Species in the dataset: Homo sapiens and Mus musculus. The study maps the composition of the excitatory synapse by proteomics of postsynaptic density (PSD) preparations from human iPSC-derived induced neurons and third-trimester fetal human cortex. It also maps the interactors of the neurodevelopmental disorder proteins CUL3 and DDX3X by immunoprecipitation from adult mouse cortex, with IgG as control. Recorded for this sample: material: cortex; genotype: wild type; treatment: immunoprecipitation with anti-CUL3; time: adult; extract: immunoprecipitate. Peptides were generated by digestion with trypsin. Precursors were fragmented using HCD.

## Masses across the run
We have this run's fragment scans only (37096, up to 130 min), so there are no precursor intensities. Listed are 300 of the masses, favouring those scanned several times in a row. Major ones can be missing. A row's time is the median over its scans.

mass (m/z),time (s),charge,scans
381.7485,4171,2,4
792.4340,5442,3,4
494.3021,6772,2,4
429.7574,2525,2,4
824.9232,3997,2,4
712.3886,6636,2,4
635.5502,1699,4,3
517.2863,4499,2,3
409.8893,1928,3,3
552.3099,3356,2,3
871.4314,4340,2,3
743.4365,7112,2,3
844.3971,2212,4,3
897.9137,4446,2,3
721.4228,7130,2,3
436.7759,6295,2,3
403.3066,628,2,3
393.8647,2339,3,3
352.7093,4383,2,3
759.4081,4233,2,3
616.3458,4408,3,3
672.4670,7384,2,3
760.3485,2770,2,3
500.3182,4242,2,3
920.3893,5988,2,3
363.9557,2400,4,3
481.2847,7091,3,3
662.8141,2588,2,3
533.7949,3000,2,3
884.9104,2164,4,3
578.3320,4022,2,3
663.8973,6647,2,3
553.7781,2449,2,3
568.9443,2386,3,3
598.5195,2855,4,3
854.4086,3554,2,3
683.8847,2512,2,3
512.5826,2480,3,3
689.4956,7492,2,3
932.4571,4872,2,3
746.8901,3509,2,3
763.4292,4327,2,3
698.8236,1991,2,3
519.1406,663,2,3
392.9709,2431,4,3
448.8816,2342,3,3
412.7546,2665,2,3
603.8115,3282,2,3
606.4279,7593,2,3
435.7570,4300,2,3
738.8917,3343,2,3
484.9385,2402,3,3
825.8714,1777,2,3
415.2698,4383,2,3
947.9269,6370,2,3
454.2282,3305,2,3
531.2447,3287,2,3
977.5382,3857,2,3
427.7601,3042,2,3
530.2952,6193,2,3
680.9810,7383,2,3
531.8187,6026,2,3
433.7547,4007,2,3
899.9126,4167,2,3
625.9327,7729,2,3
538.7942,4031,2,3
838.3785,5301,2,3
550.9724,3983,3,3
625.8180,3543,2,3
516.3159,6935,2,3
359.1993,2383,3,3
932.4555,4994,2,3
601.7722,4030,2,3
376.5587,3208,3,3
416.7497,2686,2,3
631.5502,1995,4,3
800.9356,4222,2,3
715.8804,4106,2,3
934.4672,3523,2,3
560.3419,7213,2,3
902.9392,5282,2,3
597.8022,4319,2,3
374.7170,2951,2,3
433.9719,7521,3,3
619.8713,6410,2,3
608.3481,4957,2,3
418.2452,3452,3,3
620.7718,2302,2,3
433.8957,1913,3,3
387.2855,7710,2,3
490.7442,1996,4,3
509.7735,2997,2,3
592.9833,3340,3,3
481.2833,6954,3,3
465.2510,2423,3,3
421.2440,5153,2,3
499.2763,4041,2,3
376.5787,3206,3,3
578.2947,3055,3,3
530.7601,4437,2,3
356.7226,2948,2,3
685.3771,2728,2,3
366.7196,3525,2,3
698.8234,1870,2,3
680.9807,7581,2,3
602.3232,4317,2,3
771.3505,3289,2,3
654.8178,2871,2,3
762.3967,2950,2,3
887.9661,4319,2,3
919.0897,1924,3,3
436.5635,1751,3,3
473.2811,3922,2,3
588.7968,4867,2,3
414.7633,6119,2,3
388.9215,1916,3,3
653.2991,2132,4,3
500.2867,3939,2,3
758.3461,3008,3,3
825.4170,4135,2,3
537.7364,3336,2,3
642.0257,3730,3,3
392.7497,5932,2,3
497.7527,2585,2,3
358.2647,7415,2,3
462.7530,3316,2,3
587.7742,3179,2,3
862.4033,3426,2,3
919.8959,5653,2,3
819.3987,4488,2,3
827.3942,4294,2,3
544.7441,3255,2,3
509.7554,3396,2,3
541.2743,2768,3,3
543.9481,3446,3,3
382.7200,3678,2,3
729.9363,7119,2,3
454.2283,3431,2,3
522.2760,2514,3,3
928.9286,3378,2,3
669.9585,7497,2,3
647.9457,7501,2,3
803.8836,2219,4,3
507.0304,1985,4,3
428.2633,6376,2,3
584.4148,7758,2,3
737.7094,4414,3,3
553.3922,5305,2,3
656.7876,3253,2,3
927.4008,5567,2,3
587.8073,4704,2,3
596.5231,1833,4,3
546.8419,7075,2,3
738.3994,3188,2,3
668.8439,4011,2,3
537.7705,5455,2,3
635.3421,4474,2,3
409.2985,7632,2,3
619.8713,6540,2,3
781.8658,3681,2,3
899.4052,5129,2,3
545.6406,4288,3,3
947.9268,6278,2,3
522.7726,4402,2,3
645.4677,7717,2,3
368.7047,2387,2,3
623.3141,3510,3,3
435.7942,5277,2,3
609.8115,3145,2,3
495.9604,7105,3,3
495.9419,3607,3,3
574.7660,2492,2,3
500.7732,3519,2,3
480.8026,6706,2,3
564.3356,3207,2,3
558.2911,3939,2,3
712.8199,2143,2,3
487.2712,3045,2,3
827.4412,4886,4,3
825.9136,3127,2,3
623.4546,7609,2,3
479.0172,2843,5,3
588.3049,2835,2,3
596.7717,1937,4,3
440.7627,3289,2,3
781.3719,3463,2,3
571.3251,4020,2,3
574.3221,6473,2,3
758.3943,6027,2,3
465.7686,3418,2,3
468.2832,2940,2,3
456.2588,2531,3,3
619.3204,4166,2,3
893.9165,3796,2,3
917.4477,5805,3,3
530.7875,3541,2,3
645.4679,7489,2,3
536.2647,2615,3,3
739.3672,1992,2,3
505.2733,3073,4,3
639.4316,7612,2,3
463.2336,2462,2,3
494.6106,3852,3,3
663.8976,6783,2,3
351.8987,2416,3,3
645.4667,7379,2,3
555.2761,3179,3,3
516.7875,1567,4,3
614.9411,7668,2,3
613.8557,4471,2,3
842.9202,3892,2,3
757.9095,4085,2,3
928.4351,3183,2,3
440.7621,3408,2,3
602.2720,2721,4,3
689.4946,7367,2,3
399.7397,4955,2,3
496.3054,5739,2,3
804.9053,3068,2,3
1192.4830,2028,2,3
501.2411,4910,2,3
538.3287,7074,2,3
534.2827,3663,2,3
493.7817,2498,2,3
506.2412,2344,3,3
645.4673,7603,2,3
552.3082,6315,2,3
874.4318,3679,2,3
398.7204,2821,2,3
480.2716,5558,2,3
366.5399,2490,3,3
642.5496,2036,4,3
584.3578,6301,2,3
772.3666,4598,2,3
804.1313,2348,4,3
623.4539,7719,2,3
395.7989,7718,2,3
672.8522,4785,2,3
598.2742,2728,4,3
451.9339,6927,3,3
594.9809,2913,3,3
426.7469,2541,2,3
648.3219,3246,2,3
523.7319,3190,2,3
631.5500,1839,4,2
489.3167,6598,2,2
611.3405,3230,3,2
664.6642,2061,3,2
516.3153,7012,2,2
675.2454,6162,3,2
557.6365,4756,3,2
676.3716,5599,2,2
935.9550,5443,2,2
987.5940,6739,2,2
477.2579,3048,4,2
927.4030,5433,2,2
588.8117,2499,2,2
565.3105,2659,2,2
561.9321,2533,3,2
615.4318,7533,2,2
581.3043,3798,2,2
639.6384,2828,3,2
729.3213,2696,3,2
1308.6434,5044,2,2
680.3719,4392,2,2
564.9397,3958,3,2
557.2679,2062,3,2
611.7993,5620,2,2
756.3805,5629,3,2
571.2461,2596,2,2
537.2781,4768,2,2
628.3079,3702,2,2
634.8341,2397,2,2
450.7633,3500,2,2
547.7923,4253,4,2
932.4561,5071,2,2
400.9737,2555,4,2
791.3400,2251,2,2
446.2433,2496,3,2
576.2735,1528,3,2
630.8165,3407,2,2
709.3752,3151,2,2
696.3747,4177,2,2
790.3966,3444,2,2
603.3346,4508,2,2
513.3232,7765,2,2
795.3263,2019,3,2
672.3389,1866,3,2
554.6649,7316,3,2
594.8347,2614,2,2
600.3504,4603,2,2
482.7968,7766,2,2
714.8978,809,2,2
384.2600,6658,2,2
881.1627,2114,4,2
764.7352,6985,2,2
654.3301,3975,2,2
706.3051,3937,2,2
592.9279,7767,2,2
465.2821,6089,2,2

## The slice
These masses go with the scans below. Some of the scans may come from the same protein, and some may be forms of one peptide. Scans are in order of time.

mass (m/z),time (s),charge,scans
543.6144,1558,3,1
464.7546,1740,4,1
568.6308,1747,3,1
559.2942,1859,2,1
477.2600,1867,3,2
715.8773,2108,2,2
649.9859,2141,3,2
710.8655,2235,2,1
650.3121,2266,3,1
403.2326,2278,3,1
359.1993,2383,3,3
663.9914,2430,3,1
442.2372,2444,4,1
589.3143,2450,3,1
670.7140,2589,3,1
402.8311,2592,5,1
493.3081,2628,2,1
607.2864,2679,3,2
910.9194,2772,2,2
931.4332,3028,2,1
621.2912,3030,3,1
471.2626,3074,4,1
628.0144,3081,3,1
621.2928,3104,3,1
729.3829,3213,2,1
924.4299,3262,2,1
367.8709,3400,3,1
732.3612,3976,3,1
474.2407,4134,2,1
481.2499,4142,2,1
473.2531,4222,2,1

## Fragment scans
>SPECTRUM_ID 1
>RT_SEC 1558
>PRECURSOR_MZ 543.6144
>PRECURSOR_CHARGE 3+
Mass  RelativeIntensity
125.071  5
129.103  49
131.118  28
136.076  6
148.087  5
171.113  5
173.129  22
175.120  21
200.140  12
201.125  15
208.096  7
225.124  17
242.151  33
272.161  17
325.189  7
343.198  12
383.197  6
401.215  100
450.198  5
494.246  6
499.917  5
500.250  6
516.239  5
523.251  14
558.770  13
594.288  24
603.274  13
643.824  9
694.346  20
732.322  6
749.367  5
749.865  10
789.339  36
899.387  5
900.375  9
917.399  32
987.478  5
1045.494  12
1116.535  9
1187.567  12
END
Match: IQTVAAKQGESDPER
Certainty: 0.99
Could also be: none
Protein: Cullin-3 (Cul3, Q9JLV5)
What each peak is:
m/z 171.11: internal VA
m/z 173.13: internal TV-CO
m/z 175.12: y1
m/z 200.14: internal AK
m/z 201.13: internal TV
m/z 225.12: b2-NH3
m/z 242.15: b2
m/z 272.16: internal TVA
m/z 325.19: b3-H2O
m/z 343.20: b3
m/z 401.22: y3
m/z 450.20: y8-H2O++
m/z 516.24: y4
m/z 523.25: y9++
m/z 558.77: y10++
m/z 594.29: y11++
m/z 603.27: y5
m/z 643.82: y12++
m/z 694.35: y13++
m/z 732.32: y6
m/z 749.37: y14-H2O++
m/z 749.87: y14-NH3++
m/z 789.34: y7
m/z 899.39: y8-H2O
m/z 900.38: y8-NH3
m/z 917.40: y8
m/z 1045.49: y9
m/z 1116.54: y10
m/z 1187.57: y11

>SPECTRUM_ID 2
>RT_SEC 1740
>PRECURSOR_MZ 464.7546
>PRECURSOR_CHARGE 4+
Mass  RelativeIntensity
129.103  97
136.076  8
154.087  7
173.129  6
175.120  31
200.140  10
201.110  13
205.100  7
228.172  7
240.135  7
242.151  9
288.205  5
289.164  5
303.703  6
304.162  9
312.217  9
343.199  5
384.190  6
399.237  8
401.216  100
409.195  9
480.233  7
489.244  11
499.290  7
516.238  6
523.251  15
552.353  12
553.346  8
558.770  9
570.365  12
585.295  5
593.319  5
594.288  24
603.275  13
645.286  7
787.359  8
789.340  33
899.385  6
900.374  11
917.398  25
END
Relative to scan 1, the neutral mass is about 227.17 Da heavier. The peaks in common include that scan's y3, y4, y5, y7, y8, y9++, y10++ and y11++. Moved by the same mass: scan 1's b3 to 570.37 (b5 here).
Match: VKIQTVAAKQGESDPER
Certainty: 0.99
Could also be: none
Protein: Cullin-3 (Cul3, Q9JLV5)
What each peak is:
m/z 175.12: y1
m/z 200.14: internal AK
m/z 201.11: y3++
m/z 228.17: b2
m/z 242.15: internal IQ
m/z 304.16: y2
m/z 343.20: internal IQT
m/z 384.19: y3-NH3
m/z 399.24: internal AAKQ
m/z 401.22: y3
m/z 516.24: y4
m/z 523.25: y9++
m/z 552.35: b5-H2O
m/z 558.77: y10++
m/z 570.37: b5
m/z 594.29: y11++
m/z 603.28: y5
m/z 789.34: y7
m/z 899.39: y8-H2O
m/z 900.37: y8-NH3
m/z 917.40: y8

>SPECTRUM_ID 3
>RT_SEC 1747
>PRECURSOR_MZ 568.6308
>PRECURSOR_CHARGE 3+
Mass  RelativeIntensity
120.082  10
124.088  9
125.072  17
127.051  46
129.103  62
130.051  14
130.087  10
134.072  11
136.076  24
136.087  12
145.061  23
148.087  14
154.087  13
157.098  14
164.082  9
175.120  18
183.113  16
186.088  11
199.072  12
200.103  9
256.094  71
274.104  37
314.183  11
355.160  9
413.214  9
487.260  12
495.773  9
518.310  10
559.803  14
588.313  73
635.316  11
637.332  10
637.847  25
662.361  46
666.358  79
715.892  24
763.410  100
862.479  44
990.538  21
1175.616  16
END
Match: GSEVGVGGAQVTGSNTRK
Certainty: 0.99
Could also be: none
Protein: Cullin-3 (Cul3, Q9JLV5)
What each peak is:
m/z 127.05: b2-H2O
m/z 129.10: y1-H2O
m/z 130.09: y1-NH3
m/z 145.06: b2
m/z 157.10: internal VG
m/z 186.09: internal GGA
m/z 200.10: internal AQ
m/z 256.09: b3-H2O
m/z 274.10: b3
m/z 355.16: b4-H2O
m/z 487.26: y9-NH3++
m/z 495.77: y9++
m/z 518.31: y4
m/z 559.80: y11++
m/z 588.31: y12++
m/z 637.85: y13++
m/z 662.36: y6
m/z 666.36: y14++
m/z 715.89: y15++
m/z 763.41: y7
m/z 862.48: y8
m/z 990.54: y9
m/z 1175.62: y12

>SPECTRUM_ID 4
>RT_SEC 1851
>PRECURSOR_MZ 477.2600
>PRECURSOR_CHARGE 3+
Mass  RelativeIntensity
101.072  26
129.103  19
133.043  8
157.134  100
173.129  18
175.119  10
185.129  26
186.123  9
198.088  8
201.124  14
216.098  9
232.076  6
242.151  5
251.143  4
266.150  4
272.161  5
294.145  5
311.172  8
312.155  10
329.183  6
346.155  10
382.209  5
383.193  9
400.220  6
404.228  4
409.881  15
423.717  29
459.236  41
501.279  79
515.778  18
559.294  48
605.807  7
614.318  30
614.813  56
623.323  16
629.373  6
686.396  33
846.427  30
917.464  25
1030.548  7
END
Match: ALQSLAC(cam)GKPTQR
Certainty: 0.99
Could also be: none
Protein: Cullin-3 (Cul3, Q9JLV5)
What each peak is:
m/z 101.07: imm. Q
m/z 133.04: imm. C(cam)
m/z 157.13: a2
m/z 173.13: internal SL-CO
m/z 175.12: y1
m/z 185.13: b2
m/z 186.12: internal GK
m/z 198.09: internal QS-H2O
m/z 201.12: internal SL
m/z 216.10: internal QS
m/z 232.08: internal AC(cam)
m/z 242.15: internal LQ
m/z 251.14: y4++
m/z 272.16: internal SLA
m/z 311.17: internal LQS-H2O
m/z 329.18: internal LQS
m/z 346.16: internal C(cam)GK
m/z 382.21: b4-H2O
m/z 383.19: b4-NH3
m/z 400.22: b4
m/z 404.23: y3
m/z 423.72: y7++
m/z 459.24: y8++
m/z 501.28: y4
m/z 515.78: y9++
m/z 559.29: y10++
m/z 614.32: y11-H2O++
m/z 614.81: y11-NH3++
m/z 623.32: y11++
m/z 629.37: y5
m/z 686.40: y6
m/z 846.43: y7
m/z 917.46: y8
m/z 1030.55: y9

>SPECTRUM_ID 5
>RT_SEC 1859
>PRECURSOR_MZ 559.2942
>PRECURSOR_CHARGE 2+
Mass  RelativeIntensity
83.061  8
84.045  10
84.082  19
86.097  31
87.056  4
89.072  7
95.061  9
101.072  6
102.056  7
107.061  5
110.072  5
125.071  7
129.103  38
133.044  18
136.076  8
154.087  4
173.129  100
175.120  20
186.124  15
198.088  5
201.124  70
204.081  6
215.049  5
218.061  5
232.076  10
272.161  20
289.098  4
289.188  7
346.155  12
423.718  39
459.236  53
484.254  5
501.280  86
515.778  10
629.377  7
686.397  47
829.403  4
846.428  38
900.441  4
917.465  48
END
Compared with scan 4, the neutral mass is about 312.18 Da lighter. Shared peaks include scan 4's y4, y5, y6, y7, y7++, y8, y8++ and y9++.
Match: SLAC(cam)GKPTQR
Certainty: 0.99
Could also be: none
Protein: Cullin-3 (Cul3, Q9JLV5)
What each peak is:
m/z 84.05: imm. Q-NH3
m/z 84.08: imm. K-NH3
m/z 86.10: imm. L/I
m/z 101.07: imm. Q
m/z 133.04: imm. C(cam)
m/z 173.13: a2
m/z 175.12: y1
m/z 186.12: internal GK
m/z 201.12: b2
m/z 204.08: internal AC(cam)-CO
m/z 218.06: internal C(cam)G
m/z 232.08: internal AC(cam)
m/z 272.16: b3
m/z 289.10: internal AC(cam)G
m/z 346.16: internal C(cam)GK
m/z 423.72: y7++
m/z 459.24: y8++
m/z 484.25: y4-NH3
m/z 501.28: y4
m/z 515.78: y9++
m/z 629.38: y5
m/z 686.40: y6
m/z 829.40: y7-NH3
m/z 846.43: y7
m/z 900.44: y8-NH3
m/z 917.47: y8

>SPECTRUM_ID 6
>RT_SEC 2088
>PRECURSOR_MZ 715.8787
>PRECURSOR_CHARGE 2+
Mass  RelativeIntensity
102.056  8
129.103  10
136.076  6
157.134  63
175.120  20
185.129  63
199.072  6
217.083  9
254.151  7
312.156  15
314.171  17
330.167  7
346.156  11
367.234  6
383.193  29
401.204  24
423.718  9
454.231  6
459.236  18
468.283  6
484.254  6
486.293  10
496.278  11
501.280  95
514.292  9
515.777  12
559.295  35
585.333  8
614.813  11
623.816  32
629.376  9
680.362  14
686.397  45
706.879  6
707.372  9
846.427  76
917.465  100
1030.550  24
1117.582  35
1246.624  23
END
Against scan 4, the neutral mass is about 0.98 Da heavier. The peaks in common include scan 4's y6, y7, y7++, y8, y8++, y9, y9++ and y10++. Moved by the same mass, divided by the ion's charge: scan 4's b4 to 401.20, y11++ to 623.82.
Match: ALQ(deam)SLAC(cam)GKPTQR
Certainty: 0.99
Could also be: none
Protein: Cullin-3 (Cul3, Q9JLV5)
What each peak is:
m/z 157.13: a2
m/z 175.12: y1
m/z 185.13: b2
m/z 199.07: internal Q(deam)S-H2O
m/z 217.08: internal Q(deam)S
m/z 312.16: internal LQ(deam)S-H2O
m/z 314.17: b3
m/z 330.17: internal LQ(deam)S
m/z 346.16: internal C(cam)GK
m/z 383.19: b4-H2O
m/z 401.20: b4
m/z 423.72: y7++
m/z 459.24: y8++
m/z 484.25: y4-NH3
m/z 486.29: a5
m/z 496.28: b5-H2O
m/z 501.28: y4
m/z 514.29: b5
m/z 515.78: y9++
m/z 559.30: y10++
m/z 614.81: y11-H2O++
m/z 623.82: y11++
m/z 629.38: y5
m/z 680.36: y12++
m/z 686.40: y6
m/z 846.43: y7
m/z 917.47: y8
m/z 1030.55: y9
m/z 1117.58: y10
m/z 1246.62: y11

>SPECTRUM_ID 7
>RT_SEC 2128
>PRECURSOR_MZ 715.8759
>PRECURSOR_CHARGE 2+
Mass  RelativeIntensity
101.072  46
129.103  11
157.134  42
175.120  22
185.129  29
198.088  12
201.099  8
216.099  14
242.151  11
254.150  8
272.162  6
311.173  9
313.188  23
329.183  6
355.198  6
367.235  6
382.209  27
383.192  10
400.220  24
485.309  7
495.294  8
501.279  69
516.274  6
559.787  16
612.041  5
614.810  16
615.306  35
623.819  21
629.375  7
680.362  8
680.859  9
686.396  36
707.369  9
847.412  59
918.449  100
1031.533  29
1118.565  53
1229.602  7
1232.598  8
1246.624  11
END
Match: no peptide assigned

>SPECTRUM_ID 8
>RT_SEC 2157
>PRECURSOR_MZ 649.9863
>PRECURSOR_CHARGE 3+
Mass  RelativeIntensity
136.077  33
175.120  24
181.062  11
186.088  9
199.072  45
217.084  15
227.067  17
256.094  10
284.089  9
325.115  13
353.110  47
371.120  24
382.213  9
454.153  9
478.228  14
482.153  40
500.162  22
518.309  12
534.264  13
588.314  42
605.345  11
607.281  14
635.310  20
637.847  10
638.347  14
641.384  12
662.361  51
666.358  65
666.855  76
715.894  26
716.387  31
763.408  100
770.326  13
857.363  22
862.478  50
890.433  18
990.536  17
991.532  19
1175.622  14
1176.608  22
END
Compared with scan 3, this peptide measures about 244.07 Da heavier. Recurring here: scan 3's y7, y8, y9, y12, y12++, y13++, y14++ and y15++.
Match: EDGSEVGVGGAQVTGSNTRK
Certainty: 0.99
Could also be: none
Protein: Cullin-3 (Cul3, Q9JLV5)
What each peak is:
m/z 186.09: internal GGA
m/z 217.08: a2
m/z 227.07: b2-H2O
m/z 284.09: b3-H2O
m/z 371.12: b4-H2O
m/z 382.21: y7++
m/z 500.16: b5-H2O
m/z 518.31: y4
m/z 588.31: y12++
m/z 605.35: y5
m/z 637.85: y13++
m/z 638.35: y13++ iso1
m/z 662.36: y6
m/z 666.36: y14++
m/z 666.86: y14++ iso1
m/z 715.89: y15++
m/z 763.41: y7
m/z 862.48: y8
m/z 990.54: y9
m/z 991.53: y9 iso1
m/z 1175.62: y12

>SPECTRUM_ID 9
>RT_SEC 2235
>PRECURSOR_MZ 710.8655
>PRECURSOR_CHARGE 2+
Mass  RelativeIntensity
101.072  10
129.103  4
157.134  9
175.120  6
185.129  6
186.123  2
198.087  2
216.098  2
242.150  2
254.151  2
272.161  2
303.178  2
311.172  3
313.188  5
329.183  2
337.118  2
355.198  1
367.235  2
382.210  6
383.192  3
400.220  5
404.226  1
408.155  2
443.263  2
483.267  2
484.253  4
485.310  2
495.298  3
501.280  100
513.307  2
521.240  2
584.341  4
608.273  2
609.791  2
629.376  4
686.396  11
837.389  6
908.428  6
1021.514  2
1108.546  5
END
Relative to scan 4, this peptide measures about 9.04 Da lighter. Shared peaks include scan 4's b2, b4, y1, y3, y4, y5 and y6. Moved by the same mass: scan 4's y7 to 837.39, y8 to 908.43, y9 to 1021.51.
Match: ALQSLAC(triox)GKPTQR
Certainty: 0.90
Could also be: none
Protein: Cullin-3 (Cul3, Q9JLV5)
What each peak is:
m/z 101.07: imm. Q
m/z 157.13: a2
m/z 175.12: y1
m/z 185.13: b2
m/z 186.12: internal GK
m/z 198.09: internal QS-H2O
m/z 216.10: internal QS
m/z 242.15: internal LQ
m/z 254.15: internal SLA-H2O
m/z 272.16: internal SLA
m/z 303.18: y2
m/z 311.17: internal LQS-H2O
m/z 313.19: b3
m/z 329.18: internal LQS
m/z 337.12: internal C(triox)GK
m/z 382.21: b4-H2O
m/z 383.19: b4-NH3
m/z 400.22: b4
m/z 404.23: y3
m/z 408.16: internal AC(triox)GK
m/z 483.27: y4-H2O
m/z 484.25: y4-NH3
m/z 485.31: a5
m/z 495.30: b5-H2O
m/z 501.28: y4
m/z 513.31: b5
m/z 584.34: b6
m/z 629.38: y5
m/z 686.40: y6
m/z 837.39: y7
m/z 908.43: y8
m/z 1021.51: y9
m/z 1108.55: y10

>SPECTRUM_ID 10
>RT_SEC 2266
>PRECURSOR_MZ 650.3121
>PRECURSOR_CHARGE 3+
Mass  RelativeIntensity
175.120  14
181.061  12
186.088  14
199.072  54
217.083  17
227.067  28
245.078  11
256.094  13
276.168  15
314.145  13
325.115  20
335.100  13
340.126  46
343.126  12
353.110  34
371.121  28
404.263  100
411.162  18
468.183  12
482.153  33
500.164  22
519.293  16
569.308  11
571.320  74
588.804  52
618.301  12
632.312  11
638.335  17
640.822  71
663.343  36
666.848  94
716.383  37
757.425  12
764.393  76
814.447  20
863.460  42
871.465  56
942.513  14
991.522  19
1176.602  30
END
Against scan 8, the neutral mass is about 0.98 Da heavier. Moved by the same mass: that scan's y4 to 519.29, y6 to 663.34, y7 to 764.39, y8 to 863.46, y9 to 991.52.
Match: EDGSEVGVGGAQVTGSN(deam)TRK
Certainty: 0.99
Could also be: none
Protein: Cullin-3 (Cul3, Q9JLV5)
What each peak is:
m/z 186.09: internal GGA
m/z 217.08: a2
m/z 227.07: b2-H2O
m/z 245.08: b2
m/z 314.15: internal GGAQ
m/z 371.12: b4-H2O
m/z 404.26: y3
m/z 500.16: b5-H2O
m/z 519.29: y4
m/z 588.80: y12++
m/z 638.34: y13++
m/z 663.34: y6
m/z 666.85: y14++
m/z 716.38: y15++
m/z 764.39: y7
m/z 863.46: y8
m/z 991.52: y9
m/z 1176.60: y12

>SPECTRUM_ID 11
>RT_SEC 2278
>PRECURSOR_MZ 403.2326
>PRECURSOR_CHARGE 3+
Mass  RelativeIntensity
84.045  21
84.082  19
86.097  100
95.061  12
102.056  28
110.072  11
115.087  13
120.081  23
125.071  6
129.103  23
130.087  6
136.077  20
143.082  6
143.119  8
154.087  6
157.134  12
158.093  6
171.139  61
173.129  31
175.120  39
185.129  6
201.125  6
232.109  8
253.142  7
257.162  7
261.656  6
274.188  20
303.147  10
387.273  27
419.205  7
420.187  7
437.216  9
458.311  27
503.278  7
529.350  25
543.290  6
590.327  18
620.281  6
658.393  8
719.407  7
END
Match: (ac)-KHEIEAAIVR
Certainty: 0.75
Could also be: none
Protein: Cullin-3 (Cul3, Q9JLV5), if the peptide is right
What each peak is:
m/z 84.05: imm. E-H2O
m/z 84.08: imm. K-NH3
m/z 86.10: imm. L/I
m/z 102.06: imm. E
m/z 110.07: imm. H
m/z 115.09: internal AA-CO
m/z 143.08: internal AA
m/z 143.12: a1
m/z 157.13: internal AI-CO
m/z 158.09: y1-NH3
m/z 175.12: y1
m/z 185.13: internal AI
m/z 257.16: y2-NH3
m/z 274.19: y2
m/z 387.27: y3
m/z 419.21: b3-H2O
m/z 420.19: b3-NH3
m/z 437.22: b3
m/z 458.31: y4
m/z 529.35: y5
m/z 658.39: y6

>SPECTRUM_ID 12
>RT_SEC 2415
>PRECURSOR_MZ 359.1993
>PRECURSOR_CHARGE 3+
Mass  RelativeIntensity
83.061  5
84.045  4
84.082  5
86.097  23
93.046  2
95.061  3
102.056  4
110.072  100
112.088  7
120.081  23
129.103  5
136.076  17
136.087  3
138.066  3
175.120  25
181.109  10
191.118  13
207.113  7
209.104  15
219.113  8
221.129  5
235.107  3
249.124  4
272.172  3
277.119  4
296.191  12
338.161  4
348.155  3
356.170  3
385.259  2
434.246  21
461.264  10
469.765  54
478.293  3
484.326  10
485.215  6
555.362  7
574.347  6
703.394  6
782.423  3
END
Match: HAFEIFRR
Certainty: 0.99
Could also be: none
Protein: Cullin-3 (Cul3, Q9JLV5)
What each peak is:
m/z 84.05: imm. E-H2O
m/z 86.10: imm. L/I
m/z 102.06: imm. E
m/z 110.07: imm. H
m/z 112.09: imm. R-NH3
m/z 120.08: imm. F
m/z 175.12: y1
m/z 181.11: a2
m/z 191.12: internal AF-CO
m/z 209.10: b2
m/z 219.11: internal AF
m/z 249.12: internal FE-CO
m/z 277.12: internal FE
m/z 296.19: y4++
m/z 338.16: b3-H2O
m/z 348.16: internal AFE
m/z 356.17: b3
m/z 434.25: y6++
m/z 461.26: y3-NH3
m/z 469.77: y7++
m/z 478.29: y3
m/z 485.22: b4
m/z 574.35: y4-NH3
m/z 703.39: y5-NH3

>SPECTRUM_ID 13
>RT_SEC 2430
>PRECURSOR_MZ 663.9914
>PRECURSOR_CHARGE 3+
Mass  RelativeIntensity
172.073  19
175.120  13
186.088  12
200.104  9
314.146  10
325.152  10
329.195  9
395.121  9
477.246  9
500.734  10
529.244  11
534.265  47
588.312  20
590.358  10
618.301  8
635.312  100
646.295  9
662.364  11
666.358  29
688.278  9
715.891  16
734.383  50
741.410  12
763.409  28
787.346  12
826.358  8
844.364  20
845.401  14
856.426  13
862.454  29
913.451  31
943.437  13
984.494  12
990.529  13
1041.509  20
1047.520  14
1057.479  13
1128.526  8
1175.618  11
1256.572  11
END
Match: (ac)-KEDGSEVGVGGAQVTGSNTR
Certainty: 0.55
Could also be: none
Protein: Cullin-3 (Cul3, Q9JLV5), if the peptide is right
What each peak is:
m/z 175.12: y1
m/z 186.09: internal GGA
m/z 200.10: internal AQ
m/z 314.15: internal GGAQ
m/z 477.25: y4
m/z 500.73: b10++
m/z 529.24: b11++
m/z 534.27: y5
m/z 635.31: y6
m/z 688.28: b6
m/z 734.38: y7
m/z 787.35: b7
m/z 826.36: b8-H2O
m/z 844.36: b8
m/z 845.40: y8-NH3
m/z 862.45: y8
m/z 943.44: b9
m/z 1047.52: y11
m/z 1057.48: b11
m/z 1128.53: b12
m/z 1256.57: b13

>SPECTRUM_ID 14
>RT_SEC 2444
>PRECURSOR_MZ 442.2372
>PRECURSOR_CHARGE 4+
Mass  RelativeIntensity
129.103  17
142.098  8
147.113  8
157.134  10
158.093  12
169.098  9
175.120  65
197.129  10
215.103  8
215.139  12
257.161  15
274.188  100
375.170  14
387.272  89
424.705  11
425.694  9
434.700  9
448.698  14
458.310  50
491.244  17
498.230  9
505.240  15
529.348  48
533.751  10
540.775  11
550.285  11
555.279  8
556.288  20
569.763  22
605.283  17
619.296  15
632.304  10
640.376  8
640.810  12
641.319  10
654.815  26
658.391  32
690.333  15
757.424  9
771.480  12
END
Match: VDDDRKHEIEAAIVR
Certainty: 0.99
Could also be: none
Protein: Cullin-3 (Cul3, Q9JLV5)
What each peak is:
m/z 158.09: y1-NH3
m/z 175.12: y1
m/z 215.10: b2
m/z 257.16: y2-NH3
m/z 274.19: y2
m/z 387.27: y3
m/z 424.71: b7-H2O++
m/z 458.31: y4
m/z 498.23: b8++
m/z 529.35: y5
m/z 556.29: y14+++
m/z 619.30: b10++
m/z 640.38: y6-H2O
m/z 654.82: b11++
m/z 658.39: y6
m/z 690.33: b12++
m/z 771.48: y7

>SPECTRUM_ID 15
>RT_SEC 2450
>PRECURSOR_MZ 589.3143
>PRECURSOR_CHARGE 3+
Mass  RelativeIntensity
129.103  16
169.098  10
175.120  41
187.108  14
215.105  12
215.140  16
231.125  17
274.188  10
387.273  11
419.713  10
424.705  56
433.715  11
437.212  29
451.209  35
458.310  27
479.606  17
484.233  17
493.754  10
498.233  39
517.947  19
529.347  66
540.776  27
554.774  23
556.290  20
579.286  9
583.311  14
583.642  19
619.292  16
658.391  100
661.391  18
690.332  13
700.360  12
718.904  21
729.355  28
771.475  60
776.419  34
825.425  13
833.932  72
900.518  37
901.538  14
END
The same neutral mass as scan 14, at another charge and at about the same time. Recurring here: scan 14's y1, y2, y3, y4, y5, y6, y7 and y14+++.
Match: VDDDRKHEIEAAIVR
Certainty: 0.99
Could also be: none
Protein: Cullin-3 (Cul3, Q9JLV5)
What each peak is:
m/z 175.12: y1
m/z 187.11: a2
m/z 215.11: b2
m/z 274.19: y2
m/z 387.27: y3
m/z 424.71: b7-H2O++
m/z 433.72: b7++
m/z 458.31: y4
m/z 479.61: y12+++
m/z 498.23: b8++
m/z 517.95: y13+++
m/z 529.35: y5
m/z 554.77: b9++
m/z 556.29: y14+++
m/z 583.31: p-H2O+++
m/z 583.64: p-NH3+++
m/z 619.29: b10++
m/z 658.39: y6
m/z 661.39: y11++
m/z 690.33: b12++
m/z 718.90: y12++
m/z 729.36: b6
m/z 771.48: y7
m/z 776.42: y13++
m/z 825.43: y14-NH3++
m/z 833.93: y14++
m/z 900.52: y8

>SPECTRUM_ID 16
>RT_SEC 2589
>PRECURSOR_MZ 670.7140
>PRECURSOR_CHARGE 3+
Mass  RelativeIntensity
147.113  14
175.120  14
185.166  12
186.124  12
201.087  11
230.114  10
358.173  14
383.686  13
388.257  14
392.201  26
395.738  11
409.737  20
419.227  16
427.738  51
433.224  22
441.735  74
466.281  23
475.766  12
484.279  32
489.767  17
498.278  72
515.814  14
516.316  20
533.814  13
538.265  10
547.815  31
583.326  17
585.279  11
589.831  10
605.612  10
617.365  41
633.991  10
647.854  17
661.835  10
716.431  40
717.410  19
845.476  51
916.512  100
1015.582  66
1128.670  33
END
Match: KKM(ox)QHNVLVAEVTQQLK
Certainty: 0.99
Could also be: none
Protein: Cullin-3 (Cul3, Q9JLV5)
What each peak is:
m/z 147.11: y1
m/z 201.09: internal AE
m/z 230.11: internal TQ
m/z 358.17: internal TQQ
m/z 383.69: b6-NH3++
m/z 388.26: y3
m/z 392.20: b6++
m/z 433.22: b7-NH3++
m/z 441.74: b7++
m/z 489.77: b8-NH3++
m/z 498.28: b8++
m/z 516.32: y4
m/z 547.82: b9++
m/z 583.33: b10++
m/z 617.37: y5
m/z 647.85: b11++
m/z 716.43: y6
m/z 845.48: y7
m/z 916.51: y8
m/z 1015.58: y9
m/z 1128.67: y10

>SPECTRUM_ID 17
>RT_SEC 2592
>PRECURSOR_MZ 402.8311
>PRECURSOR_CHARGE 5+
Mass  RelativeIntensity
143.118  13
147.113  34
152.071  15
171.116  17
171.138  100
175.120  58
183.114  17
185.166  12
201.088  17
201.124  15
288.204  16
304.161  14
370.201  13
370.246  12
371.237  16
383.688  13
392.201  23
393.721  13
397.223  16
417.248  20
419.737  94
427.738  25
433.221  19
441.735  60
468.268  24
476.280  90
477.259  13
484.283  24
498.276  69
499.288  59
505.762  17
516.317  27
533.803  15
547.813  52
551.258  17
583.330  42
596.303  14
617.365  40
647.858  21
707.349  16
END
Same neutral mass as scan 16, in a different charge state and at about the same time. Recurring here: that scan's b7++, b8++, b9++, b10++, b11++, y1, y4 and y5.
Match: KKM(ox)QHNVLVAEVTQQLK
Certainty: 0.99
Could also be: none
Protein: Cullin-3 (Cul3, Q9JLV5)
What each peak is:
m/z 147.11: y1
m/z 370.25: y3-H2O
m/z 383.69: b6-NH3++
m/z 392.20: b6++
m/z 433.22: b7-NH3++
m/z 441.74: b7++
m/z 498.28: b8++
m/z 499.29: y4-NH3
m/z 516.32: y4
m/z 547.81: b9++
m/z 583.33: b10++
m/z 617.37: y5
m/z 647.86: b11++

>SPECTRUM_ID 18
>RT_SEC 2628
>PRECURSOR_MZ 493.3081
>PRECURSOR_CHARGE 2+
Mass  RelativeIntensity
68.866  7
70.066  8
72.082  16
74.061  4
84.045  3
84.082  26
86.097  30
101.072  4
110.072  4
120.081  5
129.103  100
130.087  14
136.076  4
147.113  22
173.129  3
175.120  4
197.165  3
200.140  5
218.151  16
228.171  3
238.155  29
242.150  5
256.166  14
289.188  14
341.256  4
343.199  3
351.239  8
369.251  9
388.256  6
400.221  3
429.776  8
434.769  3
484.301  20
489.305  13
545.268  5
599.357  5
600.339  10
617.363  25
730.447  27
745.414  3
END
Match: (fo)-VKIQTVAAK
Certainty: 0.90
Could also be: none
Protein: Cullin-3 (Cul3, Q9JLV5)
What each peak is:
m/z 72.08: imm. V
m/z 74.06: imm. T
m/z 84.05: imm. Q-NH3
m/z 84.08: imm. K-NH3
m/z 86.10: imm. L/I
m/z 101.07: imm. Q
m/z 129.10: y1-H2O
m/z 130.09: y1-NH3
m/z 147.11: y1
m/z 200.14: y2-H2O
m/z 218.15: y2
m/z 228.17: a2
m/z 238.16: b2-H2O
m/z 242.15: internal IQ
m/z 256.17: b2
m/z 289.19: y3
m/z 341.26: a3
m/z 343.20: internal IQT
m/z 351.24: b3-H2O
m/z 369.25: b3
m/z 388.26: y4
m/z 400.22: internal QTVA
m/z 429.78: y8++
m/z 484.30: p-H2O++
m/z 489.31: y5
m/z 599.36: y6-H2O
m/z 600.34: y6-NH3
m/z 617.36: y6
m/z 730.45: y7

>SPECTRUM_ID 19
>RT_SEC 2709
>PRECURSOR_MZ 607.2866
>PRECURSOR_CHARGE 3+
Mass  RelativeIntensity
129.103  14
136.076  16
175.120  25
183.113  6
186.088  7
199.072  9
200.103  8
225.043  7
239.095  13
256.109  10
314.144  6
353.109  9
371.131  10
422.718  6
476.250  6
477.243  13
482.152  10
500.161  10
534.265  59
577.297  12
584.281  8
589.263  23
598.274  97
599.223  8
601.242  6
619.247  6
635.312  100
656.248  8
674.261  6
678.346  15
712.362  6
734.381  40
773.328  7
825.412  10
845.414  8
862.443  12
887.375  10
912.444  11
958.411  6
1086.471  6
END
Relative to scan 8, this peptide measures about 128.10 Da lighter. Moved by the same mass: scan 8's y5 to 477.24 (y4 here), y6 to 534.27 (y5 here), y7 to 635.31 (y6 here), y8 to 734.38 (y7 here), y9 to 862.44 (y8 here).
Match: EDGSEVGVGGAQVTGSNTR
Certainty: 0.99
Could also be: none
Protein: Cullin-3 (Cul3, Q9JLV5)
What each peak is:
m/z 175.12: y1
m/z 186.09: internal GGA
m/z 200.10: internal AQ
m/z 314.14: internal GGAQ
m/z 422.72: y8-H2O++
m/z 477.24: y4
m/z 500.16: b5-H2O
m/z 534.27: y5
m/z 635.31: y6
m/z 656.25: b7-H2O
m/z 674.26: b7
m/z 734.38: y7
m/z 773.33: b8
m/z 845.41: y8-NH3
m/z 862.44: y8
m/z 887.38: b10
m/z 958.41: b11
m/z 1086.47: b12

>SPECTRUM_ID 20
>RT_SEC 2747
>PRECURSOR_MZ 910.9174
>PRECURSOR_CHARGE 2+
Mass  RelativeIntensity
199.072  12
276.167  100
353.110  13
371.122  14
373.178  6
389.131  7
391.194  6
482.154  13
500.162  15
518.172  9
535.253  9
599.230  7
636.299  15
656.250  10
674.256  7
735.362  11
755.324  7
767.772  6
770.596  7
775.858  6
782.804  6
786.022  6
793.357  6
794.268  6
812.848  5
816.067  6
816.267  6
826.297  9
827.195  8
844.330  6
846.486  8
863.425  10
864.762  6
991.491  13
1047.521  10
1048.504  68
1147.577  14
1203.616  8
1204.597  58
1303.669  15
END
Compared with scan 19, this peptide measures about 0.98 Da heavier. Recurring here: scan 19's b7. Moved by the same mass: scan 19's y5 to 535.25, y6 to 636.30, y7 to 735.36, y8 to 863.43.
Match: EDGSEVGVGGAQVTGSN(deam)TR
Certainty: 0.99
Could also be: none
Protein: Cullin-3 (Cul3, Q9JLV5)
What each peak is:
m/z 276.17: y2
m/z 371.12: b4-H2O
m/z 373.18: y3-H2O
m/z 389.13: b4
m/z 391.19: y3
m/z 500.16: b5-H2O
m/z 518.17: b5
m/z 535.25: y5
m/z 599.23: b6-H2O
m/z 636.30: y6
m/z 656.25: b7-H2O
m/z 674.26: b7
m/z 735.36: y7
m/z 755.32: b8-H2O
m/z 863.43: y8
m/z 991.49: y10
m/z 1048.50: y11
m/z 1147.58: y12
m/z 1204.60: y13
m/z 1303.67: y14

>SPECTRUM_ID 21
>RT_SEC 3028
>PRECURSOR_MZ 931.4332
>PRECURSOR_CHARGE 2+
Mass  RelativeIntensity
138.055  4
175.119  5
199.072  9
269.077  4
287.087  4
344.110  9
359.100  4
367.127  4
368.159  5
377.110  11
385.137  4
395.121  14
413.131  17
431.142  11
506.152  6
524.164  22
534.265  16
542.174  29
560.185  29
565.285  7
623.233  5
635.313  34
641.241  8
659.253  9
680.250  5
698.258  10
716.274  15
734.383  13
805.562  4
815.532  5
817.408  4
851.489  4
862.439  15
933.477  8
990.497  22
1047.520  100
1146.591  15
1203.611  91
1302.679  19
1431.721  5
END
Against scan 19, this peptide measures about 42.01 Da heavier. The peaks in common include scan 19's y1, y5, y6, y7 and y8. Shifted by that mass: that scan's b7 to 716.27.
Match: (ac)-EDGSEVGVGGAQVTGSNTR
Certainty: 0.80
Could also be: none
Protein: Cullin-3 (Cul3, Q9JLV5), if the peptide is right
What each peak is:
m/z 175.12: y1
m/z 269.08: b2-H2O
m/z 287.09: b2
m/z 344.11: b3
m/z 413.13: b4-H2O
m/z 431.14: b4
m/z 534.27: y5
m/z 542.17: b5-H2O
m/z 560.19: b5
m/z 565.29: y12-NH3++
m/z 635.31: y6
m/z 641.24: b6-H2O
m/z 659.25: b6
m/z 698.26: b7-H2O
m/z 716.27: b7
m/z 734.38: y7
m/z 862.44: y8
m/z 933.48: y9
m/z 990.50: y10
m/z 1047.52: y11
m/z 1146.59: y12
m/z 1203.61: y13
m/z 1302.68: y14
m/z 1431.72: y15

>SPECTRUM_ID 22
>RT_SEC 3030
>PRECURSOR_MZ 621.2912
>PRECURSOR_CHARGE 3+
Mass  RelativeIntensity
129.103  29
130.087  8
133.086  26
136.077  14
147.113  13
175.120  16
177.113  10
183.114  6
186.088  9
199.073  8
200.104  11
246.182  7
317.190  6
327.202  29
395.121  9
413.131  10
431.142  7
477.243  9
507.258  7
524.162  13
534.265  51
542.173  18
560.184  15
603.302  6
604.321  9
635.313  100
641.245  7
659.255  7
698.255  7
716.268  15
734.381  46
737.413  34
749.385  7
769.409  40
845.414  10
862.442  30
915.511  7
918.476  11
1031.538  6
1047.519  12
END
Relative to scan 19, this peptide measures about 42.01 Da heavier. Shared peaks include that scan's y1, y4, y5, y6, y7 and y8.
Match: (ac)-EDGSEVGVGGAQVTGSNTR
Certainty: 0.85
Could also be: none
Protein: Cullin-3 (Cul3, Q9JLV5)
What each peak is:
m/z 175.12: y1
m/z 186.09: internal GGA
m/z 200.10: internal AQ
m/z 413.13: b4-H2O
m/z 431.14: b4
m/z 477.24: y4
m/z 534.27: y5
m/z 542.17: b5-H2O
m/z 560.18: b5
m/z 635.31: y6
m/z 641.25: b6-H2O
m/z 659.26: b6
m/z 734.38: y7
m/z 845.41: y8-NH3
m/z 862.44: y8
m/z 1047.52: y11

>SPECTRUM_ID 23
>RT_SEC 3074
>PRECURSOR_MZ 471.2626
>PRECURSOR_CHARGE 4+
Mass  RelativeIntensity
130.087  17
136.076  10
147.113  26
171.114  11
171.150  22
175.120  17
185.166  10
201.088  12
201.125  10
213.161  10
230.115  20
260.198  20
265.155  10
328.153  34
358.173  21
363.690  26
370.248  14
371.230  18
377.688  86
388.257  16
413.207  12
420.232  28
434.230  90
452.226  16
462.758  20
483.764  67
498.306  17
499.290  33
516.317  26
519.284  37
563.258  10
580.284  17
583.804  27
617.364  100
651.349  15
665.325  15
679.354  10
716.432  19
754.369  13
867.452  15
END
Against scan 17, the neutral mass is about 128.10 Da lighter. The peaks in common include that scan's y1, y4 and y5. Shifted by that mass, divided by the ion's charge: that scan's b6++ to 328.15 (b5++ here), b7++ to 377.69 (b6++ here), b8++ to 434.23 (b7++ here), b9++ to 483.76 (b8++ here), b10++ to 519.28 (b9++ here).
Match: KM(ox)QHNVLVAEVTQQLK
Certainty: 0.99
Could also be: none
Protein: Cullin-3 (Cul3, Q9JLV5)
What each peak is:
m/z 130.09: y1-NH3
m/z 147.11: y1
m/z 171.11: internal VA
m/z 185.17: internal VL-CO
m/z 201.09: internal AE
m/z 201.13: internal VT
m/z 213.16: internal VL
m/z 230.12: internal TQ
m/z 260.20: y2
m/z 328.15: b5++
m/z 358.17: internal TQQ
m/z 370.25: y3-H2O
m/z 371.23: y3-NH3
m/z 377.69: b6++
m/z 388.26: y3
m/z 434.23: b7++
m/z 483.76: b8++
m/z 498.31: y4-H2O
m/z 499.29: y4-NH3
m/z 516.32: y4
m/z 519.28: b9++
m/z 583.80: b10++
m/z 617.36: y5
m/z 716.43: y6
m/z 754.37: b6
m/z 867.45: b7

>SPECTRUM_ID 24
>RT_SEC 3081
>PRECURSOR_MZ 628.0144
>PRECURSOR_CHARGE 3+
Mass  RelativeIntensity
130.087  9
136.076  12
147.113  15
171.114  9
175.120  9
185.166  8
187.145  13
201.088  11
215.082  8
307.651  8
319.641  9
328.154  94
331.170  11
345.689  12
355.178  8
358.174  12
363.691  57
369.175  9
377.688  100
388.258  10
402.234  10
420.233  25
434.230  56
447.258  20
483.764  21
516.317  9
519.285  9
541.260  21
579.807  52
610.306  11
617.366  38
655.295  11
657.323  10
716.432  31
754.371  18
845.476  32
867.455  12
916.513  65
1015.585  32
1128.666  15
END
The same neutral mass as scan 23, in a different charge state and at about the same time. The peaks in common include that scan's b7++, b8++, b9++, y1, y3, y4, y5 and y6.
Match: KM(ox)QHNVLVAEVTQQLK
Certainty: 0.99
Could also be: none
Protein: Cullin-3 (Cul3, Q9JLV5)
What each peak is:
m/z 130.09: y1-NH3
m/z 147.11: y1
m/z 171.11: internal VA
m/z 201.09: internal AE
m/z 319.64: b5-NH3++
m/z 328.15: b5++
m/z 358.17: internal TQQ
m/z 369.18: b6-NH3++
m/z 377.69: b6++
m/z 388.26: y3
m/z 434.23: b7++
m/z 483.76: b8++
m/z 516.32: y4
m/z 519.29: b9++
m/z 541.26: b4
m/z 617.37: y5
m/z 655.30: b5
m/z 716.43: y6
m/z 754.37: b6
m/z 845.48: y7
m/z 867.46: b7
m/z 916.51: y8
m/z 1015.59: y9
m/z 1128.67: y10

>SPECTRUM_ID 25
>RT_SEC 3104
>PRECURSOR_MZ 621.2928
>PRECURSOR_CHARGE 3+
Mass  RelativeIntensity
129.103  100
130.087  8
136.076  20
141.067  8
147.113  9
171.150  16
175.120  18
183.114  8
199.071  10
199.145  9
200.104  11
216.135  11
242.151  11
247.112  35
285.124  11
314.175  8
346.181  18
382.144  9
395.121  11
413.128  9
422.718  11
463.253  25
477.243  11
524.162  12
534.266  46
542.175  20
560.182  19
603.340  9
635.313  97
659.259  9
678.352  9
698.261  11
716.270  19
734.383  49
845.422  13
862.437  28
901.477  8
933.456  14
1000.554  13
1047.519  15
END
Same precursor as scan 22. The peaks in common include that scan's b6, y1, y4, y5, y6, y7, y8 and y11.
Match: (ac)-EDGSEVGVGGAQVTGSNTR
Certainty: 0.85
Could also be: none
Protein: Cullin-3 (Cul3, Q9JLV5)
What each peak is:
m/z 175.12: y1
m/z 200.10: internal AQ
m/z 413.13: b4-H2O
m/z 422.72: y8-H2O++
m/z 477.24: y4
m/z 534.27: y5
m/z 542.18: b5-H2O
m/z 560.18: b5
m/z 635.31: y6
m/z 659.26: b6
m/z 698.26: b7-H2O
m/z 716.27: b7
m/z 734.38: y7
m/z 845.42: y8-NH3
m/z 862.44: y8
m/z 1047.52: y11

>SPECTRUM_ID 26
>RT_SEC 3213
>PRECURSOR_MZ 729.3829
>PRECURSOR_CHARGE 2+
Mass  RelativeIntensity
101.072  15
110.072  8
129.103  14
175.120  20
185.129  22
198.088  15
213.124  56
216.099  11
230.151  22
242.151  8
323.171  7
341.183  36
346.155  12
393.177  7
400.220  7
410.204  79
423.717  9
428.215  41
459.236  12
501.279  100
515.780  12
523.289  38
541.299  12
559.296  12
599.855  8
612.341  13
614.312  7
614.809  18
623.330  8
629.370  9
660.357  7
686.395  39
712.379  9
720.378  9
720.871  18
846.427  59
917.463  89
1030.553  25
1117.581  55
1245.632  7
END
Relative to scan 4, this peptide measures about 27.99 Da heavier. Shared peaks include scan 4's y7, y7++, y8, y8++, y9, y9++, y10++ and y11++. Shifted by that mass: scan 4's b2 to 213.12, b4 to 428.22.
Match: (fo)-ALQSLAC(cam)GKPTQR
Certainty: 0.90
Could also be: none
Protein: Cullin-3 (Cul3, Q9JLV5)
What each peak is:
m/z 101.07: imm. Q
m/z 175.12: y1
m/z 185.13: a2
m/z 198.09: internal QS-H2O
m/z 213.12: b2
m/z 216.10: internal QS
m/z 242.15: internal LQ
m/z 323.17: b3-H2O
m/z 341.18: b3
m/z 346.16: internal C(cam)GK
m/z 400.22: a4
m/z 410.20: b4-H2O
m/z 423.72: y7++
m/z 428.22: b4
m/z 459.24: y8++
m/z 501.28: y4
m/z 515.78: y9++
m/z 523.29: b5-H2O
m/z 541.30: b5
m/z 559.30: y10++
m/z 612.34: b6
m/z 614.31: y11-H2O++
m/z 614.81: y11-NH3++
m/z 623.33: y11++
m/z 629.37: y5
m/z 686.40: y6
m/z 720.38: p-H2O++
m/z 720.87: p-NH3++
m/z 846.43: y7
m/z 917.46: y8
m/z 1030.55: y9
m/z 1117.58: y10
m/z 1245.63: y11

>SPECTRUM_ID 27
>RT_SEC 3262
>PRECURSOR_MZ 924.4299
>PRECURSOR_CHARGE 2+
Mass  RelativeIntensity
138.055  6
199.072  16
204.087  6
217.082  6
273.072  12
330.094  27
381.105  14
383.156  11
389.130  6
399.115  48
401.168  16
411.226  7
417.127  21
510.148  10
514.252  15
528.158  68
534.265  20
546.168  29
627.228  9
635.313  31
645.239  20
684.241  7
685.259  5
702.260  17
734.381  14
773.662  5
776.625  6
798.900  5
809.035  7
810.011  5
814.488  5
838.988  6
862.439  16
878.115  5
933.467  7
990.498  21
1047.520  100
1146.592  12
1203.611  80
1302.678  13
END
Compared with scan 19, the neutral mass is about 28.01 Da heavier. Shared peaks include that scan's y5, y6, y7 and y8. Moved by the same mass: that scan's b7 to 702.26.
Match: (fo)-EDGSEVGVGGAQVTGSNTR
Certainty: 0.90
Could also be: none
Protein: Cullin-3 (Cul3, Q9JLV5)
What each peak is:
m/z 199.07: internal SE-H2O
m/z 217.08: internal SE
m/z 273.07: b2
m/z 330.09: b3
m/z 389.13: a4
m/z 399.12: b4-H2O
m/z 417.13: b4
m/z 528.16: b5-H2O
m/z 534.27: y5
m/z 546.17: b5
m/z 627.23: b6-H2O
m/z 635.31: y6
m/z 645.24: b6
m/z 702.26: b7
m/z 734.38: y7
m/z 862.44: y8
m/z 990.50: y10
m/z 1047.52: y11
m/z 1146.59: y12
m/z 1203.61: y13
m/z 1302.68: y14

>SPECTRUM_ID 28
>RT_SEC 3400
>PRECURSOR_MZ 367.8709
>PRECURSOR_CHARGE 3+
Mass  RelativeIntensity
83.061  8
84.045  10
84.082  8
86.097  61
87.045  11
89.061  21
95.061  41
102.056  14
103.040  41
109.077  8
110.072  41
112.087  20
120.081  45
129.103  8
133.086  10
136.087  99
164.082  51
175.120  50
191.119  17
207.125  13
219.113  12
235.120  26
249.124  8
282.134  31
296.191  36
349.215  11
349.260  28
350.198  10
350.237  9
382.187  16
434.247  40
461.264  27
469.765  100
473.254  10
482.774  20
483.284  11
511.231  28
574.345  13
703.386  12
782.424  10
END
Compared with scan 12, the neutral mass is about 26.01 Da heavier. The peaks in common include scan 12's y1, y4++, y6++ and y7++. Moved by the same mass: that scan's b2 to 235.12, b3 to 382.19, b4 to 511.23.
Match: (+26)-HAFEIFRR
Certainty: 0.85
Could also be: none
Protein: Cullin-3 (Cul3, Q9JLV5)
What each peak is:
m/z 84.05: imm. E-H2O
m/z 86.10: imm. L/I
m/z 102.06: imm. E
m/z 110.07: imm. H
m/z 112.09: imm. R-NH3
m/z 120.08: imm. F
m/z 136.09: a1
m/z 164.08: b1
m/z 175.12: y1
m/z 191.12: internal AF-CO
m/z 207.13: a2
m/z 219.11: internal AF
m/z 235.12: b2
m/z 296.19: y4++
m/z 382.19: b3
m/z 434.25: y6++
m/z 461.26: y3-NH3
m/z 469.77: y7++
m/z 511.23: b4
m/z 574.35: y4-NH3
m/z 703.39: y5-NH3

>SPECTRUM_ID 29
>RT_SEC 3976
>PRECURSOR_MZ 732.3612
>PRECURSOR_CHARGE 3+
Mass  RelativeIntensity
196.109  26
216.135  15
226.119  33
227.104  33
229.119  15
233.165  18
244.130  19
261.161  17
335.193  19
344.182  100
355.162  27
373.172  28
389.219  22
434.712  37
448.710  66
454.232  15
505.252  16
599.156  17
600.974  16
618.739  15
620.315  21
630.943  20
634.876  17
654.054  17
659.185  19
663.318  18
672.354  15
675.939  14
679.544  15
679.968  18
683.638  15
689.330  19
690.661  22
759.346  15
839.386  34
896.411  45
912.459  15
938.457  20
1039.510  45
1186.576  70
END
Match: (fo)-SKEIESGHIFTVNDQFTSK
Certainty: 0.75
Could also be: S(fo)KEIESGHIFTVNDQFTSK [0.10]
Too few site-determining ions to place the modification firmly.
Protein: Cullin-3 (Cul3, Q9JLV5)
What each peak is for the first candidate:
m/z 216.14: a2
m/z 226.12: b2-H2O
m/z 227.10: b2-NH3
m/z 233.17: internal IF-CO
m/z 244.13: b2
m/z 261.16: internal IF
m/z 335.19: y3
m/z 355.16: b3-H2O
m/z 373.17: b3
m/z 448.71: b8++
m/z 505.25: b9++
m/z 759.35: b7
m/z 839.39: y7
m/z 896.41: b8
m/z 938.46: y8
m/z 1039.51: y9
m/z 1186.58: y10

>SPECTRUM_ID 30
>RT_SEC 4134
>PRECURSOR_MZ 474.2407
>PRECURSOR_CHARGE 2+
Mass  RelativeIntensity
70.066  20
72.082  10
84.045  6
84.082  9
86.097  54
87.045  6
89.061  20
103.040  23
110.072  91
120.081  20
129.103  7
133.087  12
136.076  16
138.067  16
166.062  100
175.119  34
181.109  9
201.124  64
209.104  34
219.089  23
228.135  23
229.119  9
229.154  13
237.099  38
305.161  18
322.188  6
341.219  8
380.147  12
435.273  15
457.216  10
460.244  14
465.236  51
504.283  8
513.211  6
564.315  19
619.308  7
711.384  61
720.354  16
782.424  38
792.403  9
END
Match: (fo)-HAFEIFR
Certainty: 0.90
Could also be: none
Protein: Cullin-3 (Cul3, Q9JLV5)
What each peak is:
m/z 84.05: imm. E-H2O
m/z 86.10: imm. L/I
m/z 110.07: imm. H
m/z 120.08: imm. F
m/z 138.07: a1
m/z 166.06: b1
m/z 175.12: y1
m/z 209.10: a2
m/z 219.09: b2-H2O
m/z 237.10: b2
m/z 305.16: y2-NH3
m/z 322.19: y2
m/z 435.27: y3
m/z 465.24: p-H2O++
m/z 513.21: b4
m/z 564.32: y4
m/z 711.38: y5
m/z 782.42: y6

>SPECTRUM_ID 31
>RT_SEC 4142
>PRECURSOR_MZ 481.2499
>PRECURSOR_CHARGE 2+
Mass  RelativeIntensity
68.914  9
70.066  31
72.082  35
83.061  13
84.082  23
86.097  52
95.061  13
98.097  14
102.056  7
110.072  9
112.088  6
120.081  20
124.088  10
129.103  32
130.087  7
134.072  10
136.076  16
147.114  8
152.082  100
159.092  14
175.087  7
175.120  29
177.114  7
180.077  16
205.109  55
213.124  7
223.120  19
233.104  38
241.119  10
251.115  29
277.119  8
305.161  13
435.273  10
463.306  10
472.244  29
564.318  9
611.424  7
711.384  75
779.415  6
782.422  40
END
Against scan 30, the neutral mass is about 14.02 Da heavier. Shared peaks include that scan's y1, y3, y4, y5 and y6. Moved by the same mass: scan 30's b1 to 180.08, b2 to 251.12.
Match: (ac)-HAFEIFR
Certainty: 0.90
Could also be: none
Protein: Cullin-3 (Cul3, Q9JLV5)
What each peak is:
m/z 86.10: imm. L/I
m/z 102.06: imm. E
m/z 110.07: imm. H
m/z 112.09: imm. R-NH3
m/z 120.08: imm. F
m/z 152.08: a1
m/z 175.12: y1
m/z 180.08: b1
m/z 223.12: a2
m/z 233.10: b2-H2O
m/z 251.12: b2
m/z 277.12: internal FE
m/z 305.16: y2-NH3
m/z 435.27: y3
m/z 472.24: p-H2O++
m/z 564.32: y4
m/z 711.38: y5
m/z 782.42: y6

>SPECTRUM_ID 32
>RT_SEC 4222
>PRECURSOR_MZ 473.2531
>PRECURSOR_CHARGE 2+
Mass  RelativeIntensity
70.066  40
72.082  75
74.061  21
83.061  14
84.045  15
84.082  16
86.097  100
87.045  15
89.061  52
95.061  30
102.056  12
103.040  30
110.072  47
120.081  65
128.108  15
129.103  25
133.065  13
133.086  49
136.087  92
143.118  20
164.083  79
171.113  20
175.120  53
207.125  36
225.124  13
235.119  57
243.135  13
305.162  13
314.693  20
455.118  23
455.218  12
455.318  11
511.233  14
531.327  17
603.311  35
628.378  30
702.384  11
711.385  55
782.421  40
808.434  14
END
Against scan 28, this peptide measures about 156.10 Da lighter. The peaks in common include scan 28's b1, b2, b4 and y1.
Match: (+26)-HAFEIFR
Certainty: 0.75
Could also be: none
Protein: Cullin-3 (Cul3, Q9JLV5), if the peptide is right
What each peak is:
m/z 84.05: imm. E-H2O
m/z 86.10: imm. L/I
m/z 102.06: imm. E
m/z 110.07: imm. H
m/z 120.08: imm. F
m/z 136.09: a1
m/z 164.08: b1
m/z 175.12: y1
m/z 207.13: a2
m/z 225.12: internal EI-H2O
m/z 235.12: b2
m/z 243.14: internal EI
m/z 305.16: y2-NH3
m/z 511.23: b4
m/z 711.39: y5
m/z 782.42: y6

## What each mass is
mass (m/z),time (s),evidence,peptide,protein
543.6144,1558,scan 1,IQTVAAKQGESDPER,Cul3
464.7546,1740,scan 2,VKIQTVAAKQGESDPER,Cul3
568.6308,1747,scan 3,GSEVGVGGAQVTGSNTRK,Cul3
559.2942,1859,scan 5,SLAC(cam)GKPTQR,Cul3
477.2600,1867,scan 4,ALQSLAC(cam)GKPTQR,Cul3
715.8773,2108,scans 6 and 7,ALQ(deam)SLAC(cam)GKPTQR,Cul3
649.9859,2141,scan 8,EDGSEVGVGGAQVTGSNTRK,Cul3
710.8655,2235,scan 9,ALQSLAC(triox)GKPTQR,Cul3
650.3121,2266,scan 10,EDGSEVGVGGAQVTGSN(deam)TRK,Cul3
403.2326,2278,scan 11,(ac)-KHEIEAAIVR (uncertain),"Cul3, if the peptide is right"
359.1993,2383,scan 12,HAFEIFRR,Cul3
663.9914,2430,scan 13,(ac)-KEDGSEVGVGGAQVTGSNTR (uncertain),"Cul3, if the peptide is right"
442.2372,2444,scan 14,VDDDRKHEIEAAIVR,Cul3
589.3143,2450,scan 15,VDDDRKHEIEAAIVR,Cul3
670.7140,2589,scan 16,KKM(ox)QHNVLVAEVTQQLK,Cul3
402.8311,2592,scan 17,KKM(ox)QHNVLVAEVTQQLK,Cul3
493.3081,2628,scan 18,(fo)-VKIQTVAAK,Cul3
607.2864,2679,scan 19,EDGSEVGVGGAQVTGSNTR,Cul3
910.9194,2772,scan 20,EDGSEVGVGGAQVTGSN(deam)TR,Cul3
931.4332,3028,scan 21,(ac)-EDGSEVGVGGAQVTGSNTR (uncertain),"Cul3, if the peptide is right"
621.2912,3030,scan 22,(ac)-EDGSEVGVGGAQVTGSNTR,Cul3
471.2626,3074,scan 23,KM(ox)QHNVLVAEVTQQLK,Cul3
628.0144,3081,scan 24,KM(ox)QHNVLVAEVTQQLK,Cul3
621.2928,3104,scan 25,(ac)-EDGSEVGVGGAQVTGSNTR,Cul3
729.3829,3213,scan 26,(fo)-ALQSLAC(cam)GKPTQR,Cul3
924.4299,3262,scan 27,(fo)-EDGSEVGVGGAQVTGSNTR,Cul3
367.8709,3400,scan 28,(+26)-HAFEIFRR,Cul3
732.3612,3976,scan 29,(fo)-SKEIESGHIFTVNDQFTSK (site uncertain),Cul3
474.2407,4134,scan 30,(fo)-HAFEIFR,Cul3
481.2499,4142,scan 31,(ac)-HAFEIFR,Cul3
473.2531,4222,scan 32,(+26)-HAFEIFR (uncertain),"Cul3, if the peptide is right"

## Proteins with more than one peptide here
- Scans 1, 2, 3, 4, 5, 6, 8, 9, 10, 12, 14, 15, 16, 17, 18, 19, 20, 22, 23, 24, 25, 26, 27, 28, 29, 30 and 31: 14 peptides of Cullin-3 (Cul3, Q9JLV5). These scans cover residues 530-537, 570-589, 630-642, 650-668, 672-688, 695-709 and 715-731 of its 768 residues. Scans 11, 13, 21 and 32 may belong here too.